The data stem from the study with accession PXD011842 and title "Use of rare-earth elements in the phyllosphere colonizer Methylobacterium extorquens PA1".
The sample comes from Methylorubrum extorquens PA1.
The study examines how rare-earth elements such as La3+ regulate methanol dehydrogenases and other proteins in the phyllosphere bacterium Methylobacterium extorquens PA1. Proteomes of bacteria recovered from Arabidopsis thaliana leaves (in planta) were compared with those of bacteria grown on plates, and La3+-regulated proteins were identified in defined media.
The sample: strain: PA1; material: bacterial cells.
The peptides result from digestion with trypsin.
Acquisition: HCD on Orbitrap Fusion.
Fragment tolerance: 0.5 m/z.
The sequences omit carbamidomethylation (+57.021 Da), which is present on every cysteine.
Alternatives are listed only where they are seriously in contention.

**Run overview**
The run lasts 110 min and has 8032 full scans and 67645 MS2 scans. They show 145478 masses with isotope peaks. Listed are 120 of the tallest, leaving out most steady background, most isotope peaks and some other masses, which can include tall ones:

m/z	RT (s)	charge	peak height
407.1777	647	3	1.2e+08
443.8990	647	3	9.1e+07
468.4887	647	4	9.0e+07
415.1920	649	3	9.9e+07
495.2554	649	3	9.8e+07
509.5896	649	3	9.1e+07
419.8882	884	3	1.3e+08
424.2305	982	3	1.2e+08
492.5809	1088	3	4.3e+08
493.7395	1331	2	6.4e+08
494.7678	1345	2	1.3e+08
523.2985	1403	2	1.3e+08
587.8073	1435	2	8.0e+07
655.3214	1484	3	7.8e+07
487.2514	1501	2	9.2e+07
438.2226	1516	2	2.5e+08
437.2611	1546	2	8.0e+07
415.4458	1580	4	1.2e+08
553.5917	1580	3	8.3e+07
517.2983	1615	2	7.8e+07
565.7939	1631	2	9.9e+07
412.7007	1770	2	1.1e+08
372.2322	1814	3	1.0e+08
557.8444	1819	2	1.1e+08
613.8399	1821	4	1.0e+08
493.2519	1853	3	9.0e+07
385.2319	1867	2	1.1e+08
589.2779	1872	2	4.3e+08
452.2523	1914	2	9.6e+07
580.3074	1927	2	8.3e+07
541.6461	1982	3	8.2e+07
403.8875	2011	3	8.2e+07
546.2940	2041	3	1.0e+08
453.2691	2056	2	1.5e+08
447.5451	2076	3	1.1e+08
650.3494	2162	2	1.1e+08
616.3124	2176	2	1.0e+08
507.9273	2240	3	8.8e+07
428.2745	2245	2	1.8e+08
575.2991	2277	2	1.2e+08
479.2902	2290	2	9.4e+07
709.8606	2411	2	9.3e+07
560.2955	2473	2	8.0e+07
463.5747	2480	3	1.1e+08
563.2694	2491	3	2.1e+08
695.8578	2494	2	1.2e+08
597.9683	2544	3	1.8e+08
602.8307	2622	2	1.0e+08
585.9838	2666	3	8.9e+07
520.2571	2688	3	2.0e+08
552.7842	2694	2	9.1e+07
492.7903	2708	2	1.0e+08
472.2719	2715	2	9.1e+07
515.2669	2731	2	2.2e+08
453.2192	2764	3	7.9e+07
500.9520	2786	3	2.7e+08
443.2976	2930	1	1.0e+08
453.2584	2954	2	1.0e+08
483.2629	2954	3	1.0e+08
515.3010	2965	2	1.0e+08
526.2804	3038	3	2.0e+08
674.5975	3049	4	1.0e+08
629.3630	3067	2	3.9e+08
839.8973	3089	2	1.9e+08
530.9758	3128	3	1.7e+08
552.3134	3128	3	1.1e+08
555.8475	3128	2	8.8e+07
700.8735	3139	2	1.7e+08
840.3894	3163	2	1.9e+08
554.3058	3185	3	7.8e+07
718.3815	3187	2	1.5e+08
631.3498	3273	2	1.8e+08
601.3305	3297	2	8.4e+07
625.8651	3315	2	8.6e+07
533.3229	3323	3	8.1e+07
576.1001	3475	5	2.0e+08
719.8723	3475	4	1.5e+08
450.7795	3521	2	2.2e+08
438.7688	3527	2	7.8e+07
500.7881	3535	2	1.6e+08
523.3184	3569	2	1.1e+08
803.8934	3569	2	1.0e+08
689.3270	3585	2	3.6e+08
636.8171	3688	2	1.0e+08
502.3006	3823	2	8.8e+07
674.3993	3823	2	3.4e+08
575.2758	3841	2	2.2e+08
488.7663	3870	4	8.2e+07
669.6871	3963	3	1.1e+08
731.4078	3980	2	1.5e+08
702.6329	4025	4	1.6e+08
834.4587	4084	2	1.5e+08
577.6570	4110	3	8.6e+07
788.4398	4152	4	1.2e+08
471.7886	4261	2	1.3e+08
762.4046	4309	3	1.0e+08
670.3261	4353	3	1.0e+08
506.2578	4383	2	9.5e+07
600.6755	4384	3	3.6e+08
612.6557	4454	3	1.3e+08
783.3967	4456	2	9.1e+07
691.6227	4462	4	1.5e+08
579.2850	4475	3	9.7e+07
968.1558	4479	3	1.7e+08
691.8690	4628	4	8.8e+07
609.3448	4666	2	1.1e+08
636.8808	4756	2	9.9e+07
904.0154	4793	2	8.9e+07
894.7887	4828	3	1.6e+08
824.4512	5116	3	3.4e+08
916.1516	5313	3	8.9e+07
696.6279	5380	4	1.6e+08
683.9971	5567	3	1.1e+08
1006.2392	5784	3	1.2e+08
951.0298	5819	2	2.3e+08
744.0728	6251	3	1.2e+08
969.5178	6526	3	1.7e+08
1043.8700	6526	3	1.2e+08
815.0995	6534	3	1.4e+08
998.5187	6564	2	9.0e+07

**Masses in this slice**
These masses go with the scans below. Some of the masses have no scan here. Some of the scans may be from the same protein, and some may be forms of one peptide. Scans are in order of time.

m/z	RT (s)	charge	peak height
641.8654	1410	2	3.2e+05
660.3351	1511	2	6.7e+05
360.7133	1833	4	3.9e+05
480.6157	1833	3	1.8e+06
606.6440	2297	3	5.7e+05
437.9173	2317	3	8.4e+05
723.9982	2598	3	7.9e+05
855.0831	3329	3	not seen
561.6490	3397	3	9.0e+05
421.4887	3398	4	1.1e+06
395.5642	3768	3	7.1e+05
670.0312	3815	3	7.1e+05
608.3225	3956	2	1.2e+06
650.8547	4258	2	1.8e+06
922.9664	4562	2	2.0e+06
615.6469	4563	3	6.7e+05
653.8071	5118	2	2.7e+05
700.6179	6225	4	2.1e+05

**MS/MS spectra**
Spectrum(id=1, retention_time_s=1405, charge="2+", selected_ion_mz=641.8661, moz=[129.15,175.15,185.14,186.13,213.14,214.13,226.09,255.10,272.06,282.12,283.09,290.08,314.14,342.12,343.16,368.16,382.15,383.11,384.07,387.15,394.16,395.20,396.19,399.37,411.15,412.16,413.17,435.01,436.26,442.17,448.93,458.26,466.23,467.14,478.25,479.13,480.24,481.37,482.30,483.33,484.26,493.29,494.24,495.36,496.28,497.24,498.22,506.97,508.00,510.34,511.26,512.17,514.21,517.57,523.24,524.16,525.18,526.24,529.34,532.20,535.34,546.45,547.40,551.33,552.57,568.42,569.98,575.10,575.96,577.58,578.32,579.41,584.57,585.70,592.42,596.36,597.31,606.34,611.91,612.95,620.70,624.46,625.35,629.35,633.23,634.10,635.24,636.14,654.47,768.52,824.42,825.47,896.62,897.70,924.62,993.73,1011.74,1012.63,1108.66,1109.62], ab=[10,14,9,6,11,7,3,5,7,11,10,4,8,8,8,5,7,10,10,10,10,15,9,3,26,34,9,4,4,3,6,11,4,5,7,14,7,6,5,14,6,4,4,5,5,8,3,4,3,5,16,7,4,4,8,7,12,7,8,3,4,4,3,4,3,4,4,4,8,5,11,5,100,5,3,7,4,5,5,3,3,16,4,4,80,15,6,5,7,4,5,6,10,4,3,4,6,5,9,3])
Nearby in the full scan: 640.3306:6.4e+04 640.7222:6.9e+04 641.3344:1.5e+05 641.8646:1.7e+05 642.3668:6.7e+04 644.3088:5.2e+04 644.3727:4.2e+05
Call: DRDKNPVVALR [very strong]
Source protein: DNA-directed RNA polymerase subunit omega (rpoZ, A9VYZ2, Methylorubrum extorquens)
Fragment matches:
- 584.57: y10(2+)
- 633.23: precursor-H2O(2+)
- 175.15: y1
- 458.26: y4
- 896.62: y8
- 387.15: b3
- 1108.66: b10
- 342.12: y3-NH3
- 497.24: b4-H2O
- 272.06: b2
- 654.47: y6
- 825.47: b7
- 1011.74: y9
- 255.10: b2-NH3
- 1012.63: y9 iso1
- 768.52: y7
- 629.35: b5
- 897.70: y8 iso1
- 924.62: b8
- 1109.62: b10 iso1

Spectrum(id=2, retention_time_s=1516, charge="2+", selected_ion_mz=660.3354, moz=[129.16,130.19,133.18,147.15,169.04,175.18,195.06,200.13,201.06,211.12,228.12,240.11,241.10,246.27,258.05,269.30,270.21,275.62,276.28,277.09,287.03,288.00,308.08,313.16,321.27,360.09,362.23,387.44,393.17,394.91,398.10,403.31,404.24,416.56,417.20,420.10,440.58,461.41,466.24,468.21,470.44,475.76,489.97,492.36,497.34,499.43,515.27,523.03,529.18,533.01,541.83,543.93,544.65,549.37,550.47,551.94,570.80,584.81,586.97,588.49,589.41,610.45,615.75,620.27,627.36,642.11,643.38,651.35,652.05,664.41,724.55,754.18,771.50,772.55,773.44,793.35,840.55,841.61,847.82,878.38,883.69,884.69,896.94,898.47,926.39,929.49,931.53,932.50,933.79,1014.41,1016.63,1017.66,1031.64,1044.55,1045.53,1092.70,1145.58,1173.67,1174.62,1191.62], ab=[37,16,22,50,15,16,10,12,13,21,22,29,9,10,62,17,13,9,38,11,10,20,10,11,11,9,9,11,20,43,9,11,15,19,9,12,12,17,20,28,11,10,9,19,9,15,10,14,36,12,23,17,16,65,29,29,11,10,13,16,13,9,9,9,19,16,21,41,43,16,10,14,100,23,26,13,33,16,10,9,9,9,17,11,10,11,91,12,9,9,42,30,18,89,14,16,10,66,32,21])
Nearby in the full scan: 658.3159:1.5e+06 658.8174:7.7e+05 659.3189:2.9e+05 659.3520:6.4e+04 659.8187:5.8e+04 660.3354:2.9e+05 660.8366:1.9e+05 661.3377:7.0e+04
Call: ARVTVEDCIEK [very strong]
Source protein: DNA-directed RNA polymerase subunit omega (rpoZ, A9VYZ2, Methylorubrum extorquens)
Fragment matches:
- 771.50: b7
- 931.53: b8
- 1044.55: b9
- 1173.67: b10
- 549.37: y4
- 147.15: y1
- 651.35: precursor-H2O(2+)
- 276.28: y2
- 129.16: y1-H2O
- 1174.62: b10 iso1
- 550.47: y4 iso1
- 772.55: b7 iso1
- 228.12: b2
- 211.12: b2-NH3
- 1092.70: y9
- 664.41: y5
- 1045.53: b9 iso1
- 793.35: y6
- 932.50: b8 iso1
- 497.34: y8(2+)

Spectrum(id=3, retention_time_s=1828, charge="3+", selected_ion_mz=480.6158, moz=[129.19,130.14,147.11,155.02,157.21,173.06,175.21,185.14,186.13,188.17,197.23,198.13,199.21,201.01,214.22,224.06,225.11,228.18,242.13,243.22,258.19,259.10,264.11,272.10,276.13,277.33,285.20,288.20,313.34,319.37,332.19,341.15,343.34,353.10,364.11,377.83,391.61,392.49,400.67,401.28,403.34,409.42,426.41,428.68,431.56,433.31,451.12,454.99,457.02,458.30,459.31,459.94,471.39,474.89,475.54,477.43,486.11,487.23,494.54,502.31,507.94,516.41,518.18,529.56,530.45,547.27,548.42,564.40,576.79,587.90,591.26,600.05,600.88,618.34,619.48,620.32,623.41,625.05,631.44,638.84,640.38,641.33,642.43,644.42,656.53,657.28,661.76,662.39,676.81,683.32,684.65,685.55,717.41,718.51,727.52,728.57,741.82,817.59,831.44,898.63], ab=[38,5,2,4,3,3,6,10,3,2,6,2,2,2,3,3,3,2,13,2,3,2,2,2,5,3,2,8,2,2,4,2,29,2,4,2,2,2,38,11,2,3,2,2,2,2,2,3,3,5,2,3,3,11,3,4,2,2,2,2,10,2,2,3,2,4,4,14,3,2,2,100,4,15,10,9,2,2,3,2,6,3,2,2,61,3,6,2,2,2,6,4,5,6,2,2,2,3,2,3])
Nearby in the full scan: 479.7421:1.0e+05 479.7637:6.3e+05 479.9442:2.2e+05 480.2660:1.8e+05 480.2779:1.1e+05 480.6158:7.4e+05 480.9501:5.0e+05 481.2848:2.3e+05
Call: KLALVDDRPGVTR [very strong]
Source protein: GTPase Der (engA, A0A1S1P018, Methylorubrum extorquens)
Fragment matches:
- 600.05: y11(2+)
- 656.53: y12(2+)
- 400.67: y7(2+)
- 343.34: y6(2+)
- 564.40: y10(2+)
- 242.13: b2
- 474.89: precursor-H2O(3+)
- 507.94: y9(2+)
- 175.21: y1
- 640.38: b6
- 276.13: y2
- 641.33: b6 iso1
- 426.41: b4
- 313.34: b3

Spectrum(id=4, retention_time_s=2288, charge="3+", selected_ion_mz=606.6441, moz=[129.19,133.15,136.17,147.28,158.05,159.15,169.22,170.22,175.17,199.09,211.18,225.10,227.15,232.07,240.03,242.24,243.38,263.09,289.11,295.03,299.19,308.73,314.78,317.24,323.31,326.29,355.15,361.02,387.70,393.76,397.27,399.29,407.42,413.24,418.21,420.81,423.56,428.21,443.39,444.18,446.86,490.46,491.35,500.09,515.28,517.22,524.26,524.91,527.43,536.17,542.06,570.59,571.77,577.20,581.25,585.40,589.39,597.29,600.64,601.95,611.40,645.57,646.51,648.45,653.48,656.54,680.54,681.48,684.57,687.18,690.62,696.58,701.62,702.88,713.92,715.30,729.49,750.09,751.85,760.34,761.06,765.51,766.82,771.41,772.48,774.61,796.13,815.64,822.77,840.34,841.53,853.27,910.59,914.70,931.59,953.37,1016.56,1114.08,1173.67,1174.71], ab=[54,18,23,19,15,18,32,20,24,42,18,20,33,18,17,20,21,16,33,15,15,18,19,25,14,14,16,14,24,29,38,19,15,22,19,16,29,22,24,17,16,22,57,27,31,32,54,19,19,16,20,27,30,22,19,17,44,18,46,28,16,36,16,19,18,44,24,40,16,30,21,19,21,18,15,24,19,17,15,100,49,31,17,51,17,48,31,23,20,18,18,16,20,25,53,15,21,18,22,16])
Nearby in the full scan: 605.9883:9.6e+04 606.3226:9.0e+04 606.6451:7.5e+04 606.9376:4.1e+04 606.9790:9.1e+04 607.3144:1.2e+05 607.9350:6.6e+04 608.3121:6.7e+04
Against scan 2, this peptide measures about 498.25 Da heavier. The peaks in common include that scan's b7, b8 and b10. Shifted by that mass: scan 2's y1 to 645.57 (y5 here), y2 to 774.61 (y6 here).
Call: ARVTVEDCIEKVENR [very strong]
Source protein: DNA-directed RNA polymerase subunit omega (rpoZ, A9VYZ2, Methylorubrum extorquens)
Fragment matches:
- 524.26: y8(2+)
- 931.59: b8
- 771.41: b7
- 774.61: y6
- 656.54: b6
- 645.57: y5
- 289.11: y2
- 517.22: y4
- 796.13: y13(2+)
- 765.51: b13(2+)
- 175.17: y1
- 1173.67: b10
- 822.77: b14(2+)
- 527.43: b5
- 418.21: y3
- 772.48: b7 iso1
- 1174.71: b10 iso1

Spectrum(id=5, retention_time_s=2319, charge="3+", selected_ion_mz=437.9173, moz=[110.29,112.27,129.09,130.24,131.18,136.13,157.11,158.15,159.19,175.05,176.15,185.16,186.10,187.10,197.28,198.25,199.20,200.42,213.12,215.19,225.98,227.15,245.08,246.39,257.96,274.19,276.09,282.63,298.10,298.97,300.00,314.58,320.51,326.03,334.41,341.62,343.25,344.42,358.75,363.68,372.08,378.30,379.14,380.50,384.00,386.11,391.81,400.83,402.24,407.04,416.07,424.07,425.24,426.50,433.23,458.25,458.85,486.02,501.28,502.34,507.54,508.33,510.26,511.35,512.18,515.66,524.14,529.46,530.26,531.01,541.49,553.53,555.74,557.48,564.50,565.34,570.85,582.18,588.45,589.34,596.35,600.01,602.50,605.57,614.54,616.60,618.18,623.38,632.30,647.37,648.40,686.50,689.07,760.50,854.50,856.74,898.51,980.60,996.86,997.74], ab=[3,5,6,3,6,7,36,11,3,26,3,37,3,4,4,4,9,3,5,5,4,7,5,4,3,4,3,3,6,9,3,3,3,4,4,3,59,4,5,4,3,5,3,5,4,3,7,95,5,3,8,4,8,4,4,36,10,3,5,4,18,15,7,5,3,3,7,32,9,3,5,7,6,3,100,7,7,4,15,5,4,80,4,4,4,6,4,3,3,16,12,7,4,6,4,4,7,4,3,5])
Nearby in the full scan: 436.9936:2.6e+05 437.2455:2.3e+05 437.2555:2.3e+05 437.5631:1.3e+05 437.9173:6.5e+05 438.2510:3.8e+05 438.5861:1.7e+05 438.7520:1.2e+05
Compared with scan 3, the neutral mass is about 128.10 Da lighter. The peaks in common include scan 3's y1, y2, y6(2+), y7(2+), y9(2+), y10(2+) and y11(2+). Shifted by that mass: that scan's b3 to 185.16 (b2 here).
Call: LALVDDRPGVTR [very strong]
Source protein: GTPase Der (engA, A0A1S1P018, Methylorubrum extorquens)
Fragment matches:
- 564.50: y10(2+)
- 400.83: y7(2+)
- 600.01: y11(2+)
- 343.25: y6(2+)
- 185.16: b2
- 157.11: a2 or y1-H2O
- 458.25: y8(2+)
- 529.46: y5
- 175.05: y1
- 507.54: y9(2+)
- 199.20: b4(2+)
- 276.09: y2

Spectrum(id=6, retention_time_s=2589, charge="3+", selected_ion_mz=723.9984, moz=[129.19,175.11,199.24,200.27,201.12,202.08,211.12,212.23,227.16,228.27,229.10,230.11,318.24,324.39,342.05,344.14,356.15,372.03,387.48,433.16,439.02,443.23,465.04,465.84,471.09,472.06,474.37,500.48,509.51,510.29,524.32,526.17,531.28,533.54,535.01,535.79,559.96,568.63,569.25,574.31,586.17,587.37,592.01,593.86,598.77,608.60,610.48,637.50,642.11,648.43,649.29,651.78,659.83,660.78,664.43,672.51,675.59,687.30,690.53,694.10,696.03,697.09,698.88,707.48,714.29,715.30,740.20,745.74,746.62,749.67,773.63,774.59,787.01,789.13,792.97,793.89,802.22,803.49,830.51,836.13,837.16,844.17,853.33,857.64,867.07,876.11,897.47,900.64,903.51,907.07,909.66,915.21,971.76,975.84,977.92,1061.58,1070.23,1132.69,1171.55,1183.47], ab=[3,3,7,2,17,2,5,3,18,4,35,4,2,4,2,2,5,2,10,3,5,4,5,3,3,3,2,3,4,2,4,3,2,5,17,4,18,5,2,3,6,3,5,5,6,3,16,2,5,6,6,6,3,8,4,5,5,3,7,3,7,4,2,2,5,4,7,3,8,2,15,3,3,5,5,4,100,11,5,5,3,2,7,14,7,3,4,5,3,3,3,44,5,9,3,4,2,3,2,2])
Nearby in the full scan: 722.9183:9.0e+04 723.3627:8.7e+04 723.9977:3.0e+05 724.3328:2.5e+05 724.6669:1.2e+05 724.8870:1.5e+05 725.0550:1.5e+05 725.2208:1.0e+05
Call: EVLPEPDEEDEDGEGGKGLR [very strong]
Source protein: GTPase Der (engA, A0A1S1P018, Methylorubrum extorquens)
Fragment matches:
- 802.22: y15(2+)
- 915.21: y17(2+)
- 229.10: b2
- 201.12: a2
- 535.01: y15(3+)
- 610.48: y17(3+)
- 773.63: y8
- 857.64: y16-H2O(2+)
- 387.48: y8(2+)
- 175.11: y1
- 774.59: y8 iso1

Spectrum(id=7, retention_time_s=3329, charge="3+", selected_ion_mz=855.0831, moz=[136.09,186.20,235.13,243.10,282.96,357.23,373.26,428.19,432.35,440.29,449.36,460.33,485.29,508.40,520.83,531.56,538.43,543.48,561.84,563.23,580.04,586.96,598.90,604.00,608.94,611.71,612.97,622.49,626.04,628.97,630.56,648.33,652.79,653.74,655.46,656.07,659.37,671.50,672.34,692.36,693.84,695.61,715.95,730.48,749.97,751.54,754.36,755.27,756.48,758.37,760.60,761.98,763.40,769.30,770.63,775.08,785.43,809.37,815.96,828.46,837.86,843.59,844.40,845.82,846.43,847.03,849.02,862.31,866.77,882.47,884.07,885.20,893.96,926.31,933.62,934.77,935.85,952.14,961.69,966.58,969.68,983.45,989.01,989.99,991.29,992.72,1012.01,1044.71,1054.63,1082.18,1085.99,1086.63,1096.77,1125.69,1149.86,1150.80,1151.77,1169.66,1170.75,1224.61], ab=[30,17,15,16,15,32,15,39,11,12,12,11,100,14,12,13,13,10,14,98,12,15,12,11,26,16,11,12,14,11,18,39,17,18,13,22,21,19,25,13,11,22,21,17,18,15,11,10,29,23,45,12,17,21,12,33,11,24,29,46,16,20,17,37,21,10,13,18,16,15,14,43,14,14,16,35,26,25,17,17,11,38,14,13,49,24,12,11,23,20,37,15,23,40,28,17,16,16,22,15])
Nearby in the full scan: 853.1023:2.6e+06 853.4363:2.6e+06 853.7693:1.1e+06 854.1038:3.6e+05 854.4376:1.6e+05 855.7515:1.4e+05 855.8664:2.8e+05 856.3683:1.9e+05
Call: not identified

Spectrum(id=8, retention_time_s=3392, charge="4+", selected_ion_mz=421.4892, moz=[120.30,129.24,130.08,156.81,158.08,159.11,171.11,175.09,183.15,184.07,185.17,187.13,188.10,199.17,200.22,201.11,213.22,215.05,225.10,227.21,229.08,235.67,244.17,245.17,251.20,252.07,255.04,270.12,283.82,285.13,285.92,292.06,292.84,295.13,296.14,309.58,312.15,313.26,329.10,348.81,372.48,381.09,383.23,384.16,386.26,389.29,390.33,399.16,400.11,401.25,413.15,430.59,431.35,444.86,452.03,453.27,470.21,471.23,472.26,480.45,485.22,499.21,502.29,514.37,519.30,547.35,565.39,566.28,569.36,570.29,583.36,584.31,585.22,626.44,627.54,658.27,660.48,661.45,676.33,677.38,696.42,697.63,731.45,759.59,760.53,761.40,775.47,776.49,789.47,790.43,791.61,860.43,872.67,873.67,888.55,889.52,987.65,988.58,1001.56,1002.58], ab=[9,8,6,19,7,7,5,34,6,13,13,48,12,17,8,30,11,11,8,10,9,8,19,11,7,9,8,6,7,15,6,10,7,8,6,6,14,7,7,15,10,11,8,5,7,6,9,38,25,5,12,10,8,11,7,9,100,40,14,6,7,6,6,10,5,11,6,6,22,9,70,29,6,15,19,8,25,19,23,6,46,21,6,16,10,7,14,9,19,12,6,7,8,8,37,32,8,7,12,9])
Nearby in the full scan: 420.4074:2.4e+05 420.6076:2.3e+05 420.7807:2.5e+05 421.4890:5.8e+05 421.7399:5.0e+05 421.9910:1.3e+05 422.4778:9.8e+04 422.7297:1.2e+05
Call: VENRFELVLLASHR [very strong]
Source protein: DNA-directed RNA polymerase subunit omega (rpoZ, A9VYZ2, Methylorubrum extorquens)
Fragment matches:
- 470.21: y4
- 583.36: y5
- 696.42: y6
- 471.23: y4 iso1
- 399.16: y3
- 888.55: b7
- 175.09: y1
- 201.11: a2
- 584.31: y5 iso1
- 156.81: y2(2+)
- 348.81: y6(2+)
- 312.15: y2
- 775.47: b6
- 444.86: b7(2+)
- 229.08: b2
- 295.13: y2-NH3
- 235.67: y4(2+)
- 987.65: b8
- 158.08: y1-NH3
- 566.28: y5-NH3
- 565.39: y5-H2O
- 499.21: b4
- 519.30: y9(2+)

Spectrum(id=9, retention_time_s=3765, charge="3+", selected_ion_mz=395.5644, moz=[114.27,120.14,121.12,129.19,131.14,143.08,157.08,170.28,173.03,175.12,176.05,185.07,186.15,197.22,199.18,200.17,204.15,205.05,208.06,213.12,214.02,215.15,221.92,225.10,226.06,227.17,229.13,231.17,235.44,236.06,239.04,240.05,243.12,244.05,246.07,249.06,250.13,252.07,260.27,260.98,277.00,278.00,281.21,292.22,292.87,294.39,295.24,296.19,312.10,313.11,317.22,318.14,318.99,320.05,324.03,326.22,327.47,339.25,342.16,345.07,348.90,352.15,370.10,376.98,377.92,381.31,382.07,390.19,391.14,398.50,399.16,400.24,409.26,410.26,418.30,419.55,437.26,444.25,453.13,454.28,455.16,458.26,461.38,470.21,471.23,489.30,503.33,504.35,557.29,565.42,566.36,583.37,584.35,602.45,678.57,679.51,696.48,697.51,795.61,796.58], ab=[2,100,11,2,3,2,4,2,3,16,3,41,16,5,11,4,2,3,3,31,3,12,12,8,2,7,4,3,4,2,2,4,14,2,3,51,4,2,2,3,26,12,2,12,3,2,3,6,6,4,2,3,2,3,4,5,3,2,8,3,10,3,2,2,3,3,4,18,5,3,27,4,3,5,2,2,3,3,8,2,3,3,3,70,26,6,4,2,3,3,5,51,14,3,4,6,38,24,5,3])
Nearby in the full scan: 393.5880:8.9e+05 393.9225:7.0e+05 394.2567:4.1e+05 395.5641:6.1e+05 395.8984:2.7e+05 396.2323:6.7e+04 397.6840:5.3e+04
Relative to scan 8, this peptide measures about 498.26 Da lighter. Shared peaks include that scan's y1, y2, y3, y4, y5, y6 and y6(2+). Shifted by that mass: scan 8's b6 to 277.00 (b2 here), b7 to 390.19 (b3 here), b8 to 489.30 (b4 here).
Call: FELVLLASHR [very strong]
Source protein: DNA-directed RNA polymerase subunit omega (rpoZ, A9VYZ2, Methylorubrum extorquens)
Fragment matches:
- 120.14: immonium F
- 470.21: y4
- 583.37: y5
- 249.06: a2
- 696.48: y6
- 399.16: y3
- 277.00: b2
- 390.19: b3
- 175.12: y1
- 292.22: y5(2+)
- 348.90: y6(2+)
- 489.30: b4
- 312.10: y2
- 391.14: b3 iso1
- 400.24: y3 iso1
- 602.45: b5

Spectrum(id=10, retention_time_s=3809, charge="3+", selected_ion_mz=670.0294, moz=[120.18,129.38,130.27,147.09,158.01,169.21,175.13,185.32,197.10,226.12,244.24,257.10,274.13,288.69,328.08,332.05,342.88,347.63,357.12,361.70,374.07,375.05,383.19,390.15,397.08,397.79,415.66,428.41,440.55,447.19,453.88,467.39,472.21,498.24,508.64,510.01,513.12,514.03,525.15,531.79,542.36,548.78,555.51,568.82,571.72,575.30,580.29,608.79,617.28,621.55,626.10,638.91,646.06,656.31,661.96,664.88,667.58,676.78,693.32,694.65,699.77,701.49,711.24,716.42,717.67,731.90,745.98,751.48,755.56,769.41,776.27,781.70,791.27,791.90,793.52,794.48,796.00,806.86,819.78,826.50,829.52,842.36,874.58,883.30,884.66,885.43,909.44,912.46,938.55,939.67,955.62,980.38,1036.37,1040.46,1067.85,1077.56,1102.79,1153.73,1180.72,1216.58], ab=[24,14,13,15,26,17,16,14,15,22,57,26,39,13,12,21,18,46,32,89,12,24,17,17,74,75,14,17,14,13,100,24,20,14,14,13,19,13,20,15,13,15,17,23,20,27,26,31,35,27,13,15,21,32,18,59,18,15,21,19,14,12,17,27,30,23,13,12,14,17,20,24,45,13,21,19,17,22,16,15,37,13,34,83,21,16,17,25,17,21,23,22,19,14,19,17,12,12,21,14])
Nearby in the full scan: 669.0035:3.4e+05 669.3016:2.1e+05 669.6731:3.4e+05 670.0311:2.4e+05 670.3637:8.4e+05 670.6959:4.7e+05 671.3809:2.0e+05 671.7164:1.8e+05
Call: SRPPHFALFGNQLDALPK [very strong]
Source protein: GTPase Der (engA, A0A1S1P018, Methylorubrum extorquens)
Fragment matches:
- 453.88: b8(2+)
- 361.70: b6(2+)
- 883.30: y16(2+) or b16(2+)
- 397.08: b7(2+)
- 244.24: y2
- 791.27: b14(2+)
- 357.12: y3
- 656.31: y6
- 608.79: y11(2+)
- 717.67: y13(2+)
- 575.30: b5
- 120.18: immonium F
- 955.62: y9
- 226.12: b2-H2O or y2-H2O
- 793.52: b7
- 428.41: y4
- 826.50: b15(2+)
- 147.09: y1
- 676.78: b12(2+)

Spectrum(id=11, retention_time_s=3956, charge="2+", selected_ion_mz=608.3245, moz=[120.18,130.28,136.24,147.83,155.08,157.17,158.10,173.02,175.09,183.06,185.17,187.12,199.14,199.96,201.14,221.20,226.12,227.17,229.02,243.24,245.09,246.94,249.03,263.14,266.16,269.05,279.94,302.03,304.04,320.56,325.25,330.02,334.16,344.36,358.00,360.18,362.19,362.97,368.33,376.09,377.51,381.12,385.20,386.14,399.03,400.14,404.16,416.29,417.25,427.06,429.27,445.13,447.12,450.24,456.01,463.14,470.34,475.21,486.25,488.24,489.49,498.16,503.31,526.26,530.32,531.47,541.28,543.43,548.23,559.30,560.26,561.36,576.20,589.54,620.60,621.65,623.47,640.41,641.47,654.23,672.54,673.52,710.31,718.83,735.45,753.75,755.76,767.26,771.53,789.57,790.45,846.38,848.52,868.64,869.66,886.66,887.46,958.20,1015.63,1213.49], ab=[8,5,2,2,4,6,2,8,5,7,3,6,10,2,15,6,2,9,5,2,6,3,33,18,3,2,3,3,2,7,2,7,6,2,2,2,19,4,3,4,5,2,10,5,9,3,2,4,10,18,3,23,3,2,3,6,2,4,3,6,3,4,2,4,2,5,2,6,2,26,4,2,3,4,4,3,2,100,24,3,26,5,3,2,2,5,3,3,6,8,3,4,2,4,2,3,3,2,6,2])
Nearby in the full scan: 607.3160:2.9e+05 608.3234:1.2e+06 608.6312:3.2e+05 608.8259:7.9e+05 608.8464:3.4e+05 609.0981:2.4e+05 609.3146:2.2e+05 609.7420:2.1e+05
Call: EAFDLPGTPIR [very strong]
Source protein: GTPase Der (engA, A0A1S1P018, Methylorubrum extorquens)
Fragment matches:
- 640.41: y6
- 559.30: b5-NH3
- 641.47: y6 iso1
- 445.13: b4-H2O
- 263.14: y5-H2O(2+)
- 201.14: b2
- 385.20: y3
- 120.18: immonium F
- 183.06: b2-H2O
- 1015.63: y9
- 543.43: y5
- 463.14: b4
- 157.17: y1-H2O
- 175.09: y1
- 560.26: b5-NH3 iso1
- 735.45: y7-H2O

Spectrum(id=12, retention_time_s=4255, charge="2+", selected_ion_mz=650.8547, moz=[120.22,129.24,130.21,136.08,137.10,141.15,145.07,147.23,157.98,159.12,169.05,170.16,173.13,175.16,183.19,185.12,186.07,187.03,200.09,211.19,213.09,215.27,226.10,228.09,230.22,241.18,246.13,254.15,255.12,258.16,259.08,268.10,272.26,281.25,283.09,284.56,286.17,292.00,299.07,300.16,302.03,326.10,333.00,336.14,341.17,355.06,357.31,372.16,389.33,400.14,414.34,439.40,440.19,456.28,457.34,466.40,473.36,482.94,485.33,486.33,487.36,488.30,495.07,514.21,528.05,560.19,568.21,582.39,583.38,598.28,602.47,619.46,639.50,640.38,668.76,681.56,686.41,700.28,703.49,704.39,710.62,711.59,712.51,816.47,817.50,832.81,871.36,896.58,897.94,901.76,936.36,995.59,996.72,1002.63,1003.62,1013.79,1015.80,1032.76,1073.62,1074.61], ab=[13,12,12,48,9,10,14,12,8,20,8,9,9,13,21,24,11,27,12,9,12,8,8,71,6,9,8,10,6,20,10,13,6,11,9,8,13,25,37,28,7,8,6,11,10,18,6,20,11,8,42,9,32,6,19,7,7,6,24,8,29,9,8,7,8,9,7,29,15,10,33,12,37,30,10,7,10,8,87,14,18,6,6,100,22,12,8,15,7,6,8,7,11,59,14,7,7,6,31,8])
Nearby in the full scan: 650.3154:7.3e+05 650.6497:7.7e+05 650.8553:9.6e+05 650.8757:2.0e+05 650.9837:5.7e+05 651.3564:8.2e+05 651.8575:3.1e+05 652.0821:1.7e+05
Call: INAWLTDALQR [very strong]
Source protein: GTPase Der (engA, A0A1S1P018, Methylorubrum extorquens)
Fragment matches:
- 816.47: y7
- 703.49: y6
- 228.09: b2
- 1002.63: y8
- 299.07: b3
- 602.47: y5
- 1073.62: y9
- 487.36: y4
- 485.33: b4
- 817.50: y7 iso1
- 159.12: immonium W
- 457.34: a4
- 704.39: y6 iso1
- 1003.62: y8 iso1
- 175.16: y1
- 286.17: y2-NH3
- 281.25: b3-H2O
- 686.41: y6-NH3
- 488.30: y4 iso1
- 211.19: b2-NH3
- 1074.61: y9 iso1
- 486.33: b4 iso1
- 681.56: b6-H2O

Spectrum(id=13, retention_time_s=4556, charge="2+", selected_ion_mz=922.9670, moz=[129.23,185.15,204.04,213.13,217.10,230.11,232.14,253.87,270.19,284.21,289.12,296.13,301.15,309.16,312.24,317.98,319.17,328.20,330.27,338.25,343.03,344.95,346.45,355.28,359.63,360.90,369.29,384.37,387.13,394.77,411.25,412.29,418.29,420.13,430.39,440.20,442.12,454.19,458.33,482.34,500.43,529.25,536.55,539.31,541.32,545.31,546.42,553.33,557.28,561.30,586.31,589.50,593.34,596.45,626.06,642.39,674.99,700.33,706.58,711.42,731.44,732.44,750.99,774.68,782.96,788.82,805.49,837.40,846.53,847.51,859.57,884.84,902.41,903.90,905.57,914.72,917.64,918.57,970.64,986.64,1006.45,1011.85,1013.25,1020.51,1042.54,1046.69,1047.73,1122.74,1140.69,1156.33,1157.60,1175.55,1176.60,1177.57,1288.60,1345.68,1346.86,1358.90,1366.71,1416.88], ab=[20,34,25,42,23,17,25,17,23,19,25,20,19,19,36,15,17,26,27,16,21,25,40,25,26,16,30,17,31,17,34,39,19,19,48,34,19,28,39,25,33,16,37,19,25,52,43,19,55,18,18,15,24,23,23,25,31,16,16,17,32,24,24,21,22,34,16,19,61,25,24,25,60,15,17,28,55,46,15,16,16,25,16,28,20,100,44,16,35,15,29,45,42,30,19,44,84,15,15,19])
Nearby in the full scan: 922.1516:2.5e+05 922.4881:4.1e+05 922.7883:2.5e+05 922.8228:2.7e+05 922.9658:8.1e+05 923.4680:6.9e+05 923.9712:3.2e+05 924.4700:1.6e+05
Call: VIDTAGLEEADADSLLGR [very strong]
Source protein: GTPase Der (engA, A0A1S1P018, Methylorubrum extorquens)
Fragment matches:
- 1046.69: y10
- 846.53: y8
- 917.64: y9
- 557.28: b6
- 545.31: y5
- 1175.55: y11
- 1345.68: y13
- 1047.73: y10 iso1
- 213.13: b2
- 458.33: y4
- 411.25: b4-H2O
- 185.15: a2
- 500.43: b5
- 731.44: y7
- 1157.60: y11-H2O or a12
- 328.20: b3
- 232.14: y2
- 642.39: a7 or y6-H2O
- 847.51: y8 iso1
- 482.34: b5-H2O
- 539.31: b6-H2O
- 1288.60: y12
- 529.25: a6

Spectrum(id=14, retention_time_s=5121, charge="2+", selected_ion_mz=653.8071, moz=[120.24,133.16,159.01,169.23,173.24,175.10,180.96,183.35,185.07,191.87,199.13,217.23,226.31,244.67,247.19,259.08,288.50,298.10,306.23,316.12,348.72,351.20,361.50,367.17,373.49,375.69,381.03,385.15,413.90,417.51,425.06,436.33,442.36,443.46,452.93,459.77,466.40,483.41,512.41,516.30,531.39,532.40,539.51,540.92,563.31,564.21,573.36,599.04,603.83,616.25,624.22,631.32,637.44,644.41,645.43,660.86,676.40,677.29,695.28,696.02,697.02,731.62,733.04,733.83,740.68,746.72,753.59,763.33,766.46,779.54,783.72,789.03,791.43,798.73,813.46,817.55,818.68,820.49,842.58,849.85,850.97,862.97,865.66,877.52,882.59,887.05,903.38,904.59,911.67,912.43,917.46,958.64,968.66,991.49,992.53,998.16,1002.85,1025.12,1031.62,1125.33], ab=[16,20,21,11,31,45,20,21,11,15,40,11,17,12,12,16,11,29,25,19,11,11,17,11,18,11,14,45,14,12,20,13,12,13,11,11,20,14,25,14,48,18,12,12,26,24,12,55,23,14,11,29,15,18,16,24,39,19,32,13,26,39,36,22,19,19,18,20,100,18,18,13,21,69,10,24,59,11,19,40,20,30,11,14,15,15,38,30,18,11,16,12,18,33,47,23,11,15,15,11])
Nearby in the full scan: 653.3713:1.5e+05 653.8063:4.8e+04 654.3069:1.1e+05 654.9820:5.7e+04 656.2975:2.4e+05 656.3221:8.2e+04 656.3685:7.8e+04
Call: DSISLDWEWR [very strong]
Source protein: GTPase Der (engA, A0A1S1P018, Methylorubrum extorquens)
Fragment matches:
- 175.10: y1 or a2
- 385.15: b4-H2O
- 676.40: y4
- 991.49: y7
- 631.32: b6
- 298.10: b3-H2O
- 791.43: y5
- 159.01: immonium W
- 677.29: y4 iso1
- 316.12: b3
- 516.30: b5
- 452.93: y6(2+)
- 185.07: b2-H2O

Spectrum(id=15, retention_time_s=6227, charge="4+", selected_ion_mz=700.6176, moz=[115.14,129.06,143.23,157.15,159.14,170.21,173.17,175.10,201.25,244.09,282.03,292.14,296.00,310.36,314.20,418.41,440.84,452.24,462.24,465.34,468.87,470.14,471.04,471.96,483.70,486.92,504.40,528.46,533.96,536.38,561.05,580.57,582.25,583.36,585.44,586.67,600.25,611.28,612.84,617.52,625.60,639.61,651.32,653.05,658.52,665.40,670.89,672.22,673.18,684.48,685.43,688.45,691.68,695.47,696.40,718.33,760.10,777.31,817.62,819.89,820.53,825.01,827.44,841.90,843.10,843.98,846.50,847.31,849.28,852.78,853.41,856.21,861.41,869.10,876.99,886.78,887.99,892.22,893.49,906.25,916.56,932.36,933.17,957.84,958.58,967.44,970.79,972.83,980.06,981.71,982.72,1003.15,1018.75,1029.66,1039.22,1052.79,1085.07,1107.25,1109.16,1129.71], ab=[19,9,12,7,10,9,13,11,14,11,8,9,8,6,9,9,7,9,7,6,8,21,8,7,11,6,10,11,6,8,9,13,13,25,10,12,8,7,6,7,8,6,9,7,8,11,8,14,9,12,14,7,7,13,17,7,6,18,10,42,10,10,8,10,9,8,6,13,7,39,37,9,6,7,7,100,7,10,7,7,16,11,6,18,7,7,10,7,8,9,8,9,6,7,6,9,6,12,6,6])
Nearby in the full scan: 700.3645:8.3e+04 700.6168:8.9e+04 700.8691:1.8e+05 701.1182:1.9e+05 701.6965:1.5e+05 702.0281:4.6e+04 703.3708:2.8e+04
Compared with scan 8, this peptide measures about 1116.51 Da heavier. Recurring here: that scan's y1, y4, y5 and y6. Shifted by that mass, divided by the ion's charge: that scan's b7(2+) to 1003.15 (b16(2+) here).
Call: (carb)-VTVEDCIEKVENRFELVLLASHR [weak]
Source protein: DNA-directed RNA polymerase subunit omega (rpoZ, A9VYZ2, Methylorubrum extorquens), if the peptide is right
Fragment matches:
- 886.78: y22(3+)
- 819.89: y20(3+)
- 852.78: y21(3+)
- 583.36: y5
- 470.14: y4
- 115.14: a1
- 696.40: y6
- 1107.25: y18(2+)
- 143.23: b1
- 175.10: y1
- 244.09: b2
- 841.90: y14(2+)
- 970.79: y16(2+)
- 1052.79: b17(2+)
- 452.24: y4-H2O
- 1003.15: b16(2+)
- 292.14: y5(2+)
- 670.89: y11(2+)
- 471.04: y4 iso1
- 906.25: y15(2+)
- 1109.16: b18(2+)

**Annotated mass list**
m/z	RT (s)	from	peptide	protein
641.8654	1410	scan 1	DRDKNPVVALR	rpoZ
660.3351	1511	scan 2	ARVTVEDCIEK	rpoZ
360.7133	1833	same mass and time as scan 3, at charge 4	KLALVDDRPGVTR	engA
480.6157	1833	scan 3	KLALVDDRPGVTR	engA
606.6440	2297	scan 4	ARVTVEDCIEKVENR	rpoZ
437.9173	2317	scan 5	LALVDDRPGVTR	engA
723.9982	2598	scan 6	EVLPEPDEEDEDGEGGKGLR	engA
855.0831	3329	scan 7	no label	-
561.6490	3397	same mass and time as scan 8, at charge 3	VENRFELVLLASHR	rpoZ
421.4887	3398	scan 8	VENRFELVLLASHR	rpoZ
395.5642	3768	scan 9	FELVLLASHR	rpoZ
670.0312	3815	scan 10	SRPPHFALFGNQLDALPK	engA
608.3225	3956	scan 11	EAFDLPGTPIR	engA
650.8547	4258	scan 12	INAWLTDALQR	engA
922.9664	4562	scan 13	VIDTAGLEEADADSLLGR	engA
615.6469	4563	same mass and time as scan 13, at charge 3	VIDTAGLEEADADSLLGR	engA
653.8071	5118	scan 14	DSISLDWEWR	engA
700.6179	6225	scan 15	(carb)-VTVEDCIEKVENRFELVLLASHR (uncertain)	rpoZ, if the peptide is right

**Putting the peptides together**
- Scans 1, 2, 4, 8 and 9: 5 peptides of DNA-directed RNA polymerase subunit omega (rpoZ, A9VYZ2, Methylorubrum extorquens). These scans cover residues 2-26 and 41-51 of its 136 residues. Scan 15 may belong here too.
- Scans 3, 5, 6, 10, 11, 12, 13 and 14: 8 peptides of GTPase Der (engA, A0A1S1P018, Methylorubrum extorquens). These scans cover residues 27-39, 55-72, 162-181, 216-225, 363-373, 394-411 and 423-433 of its 446 residues.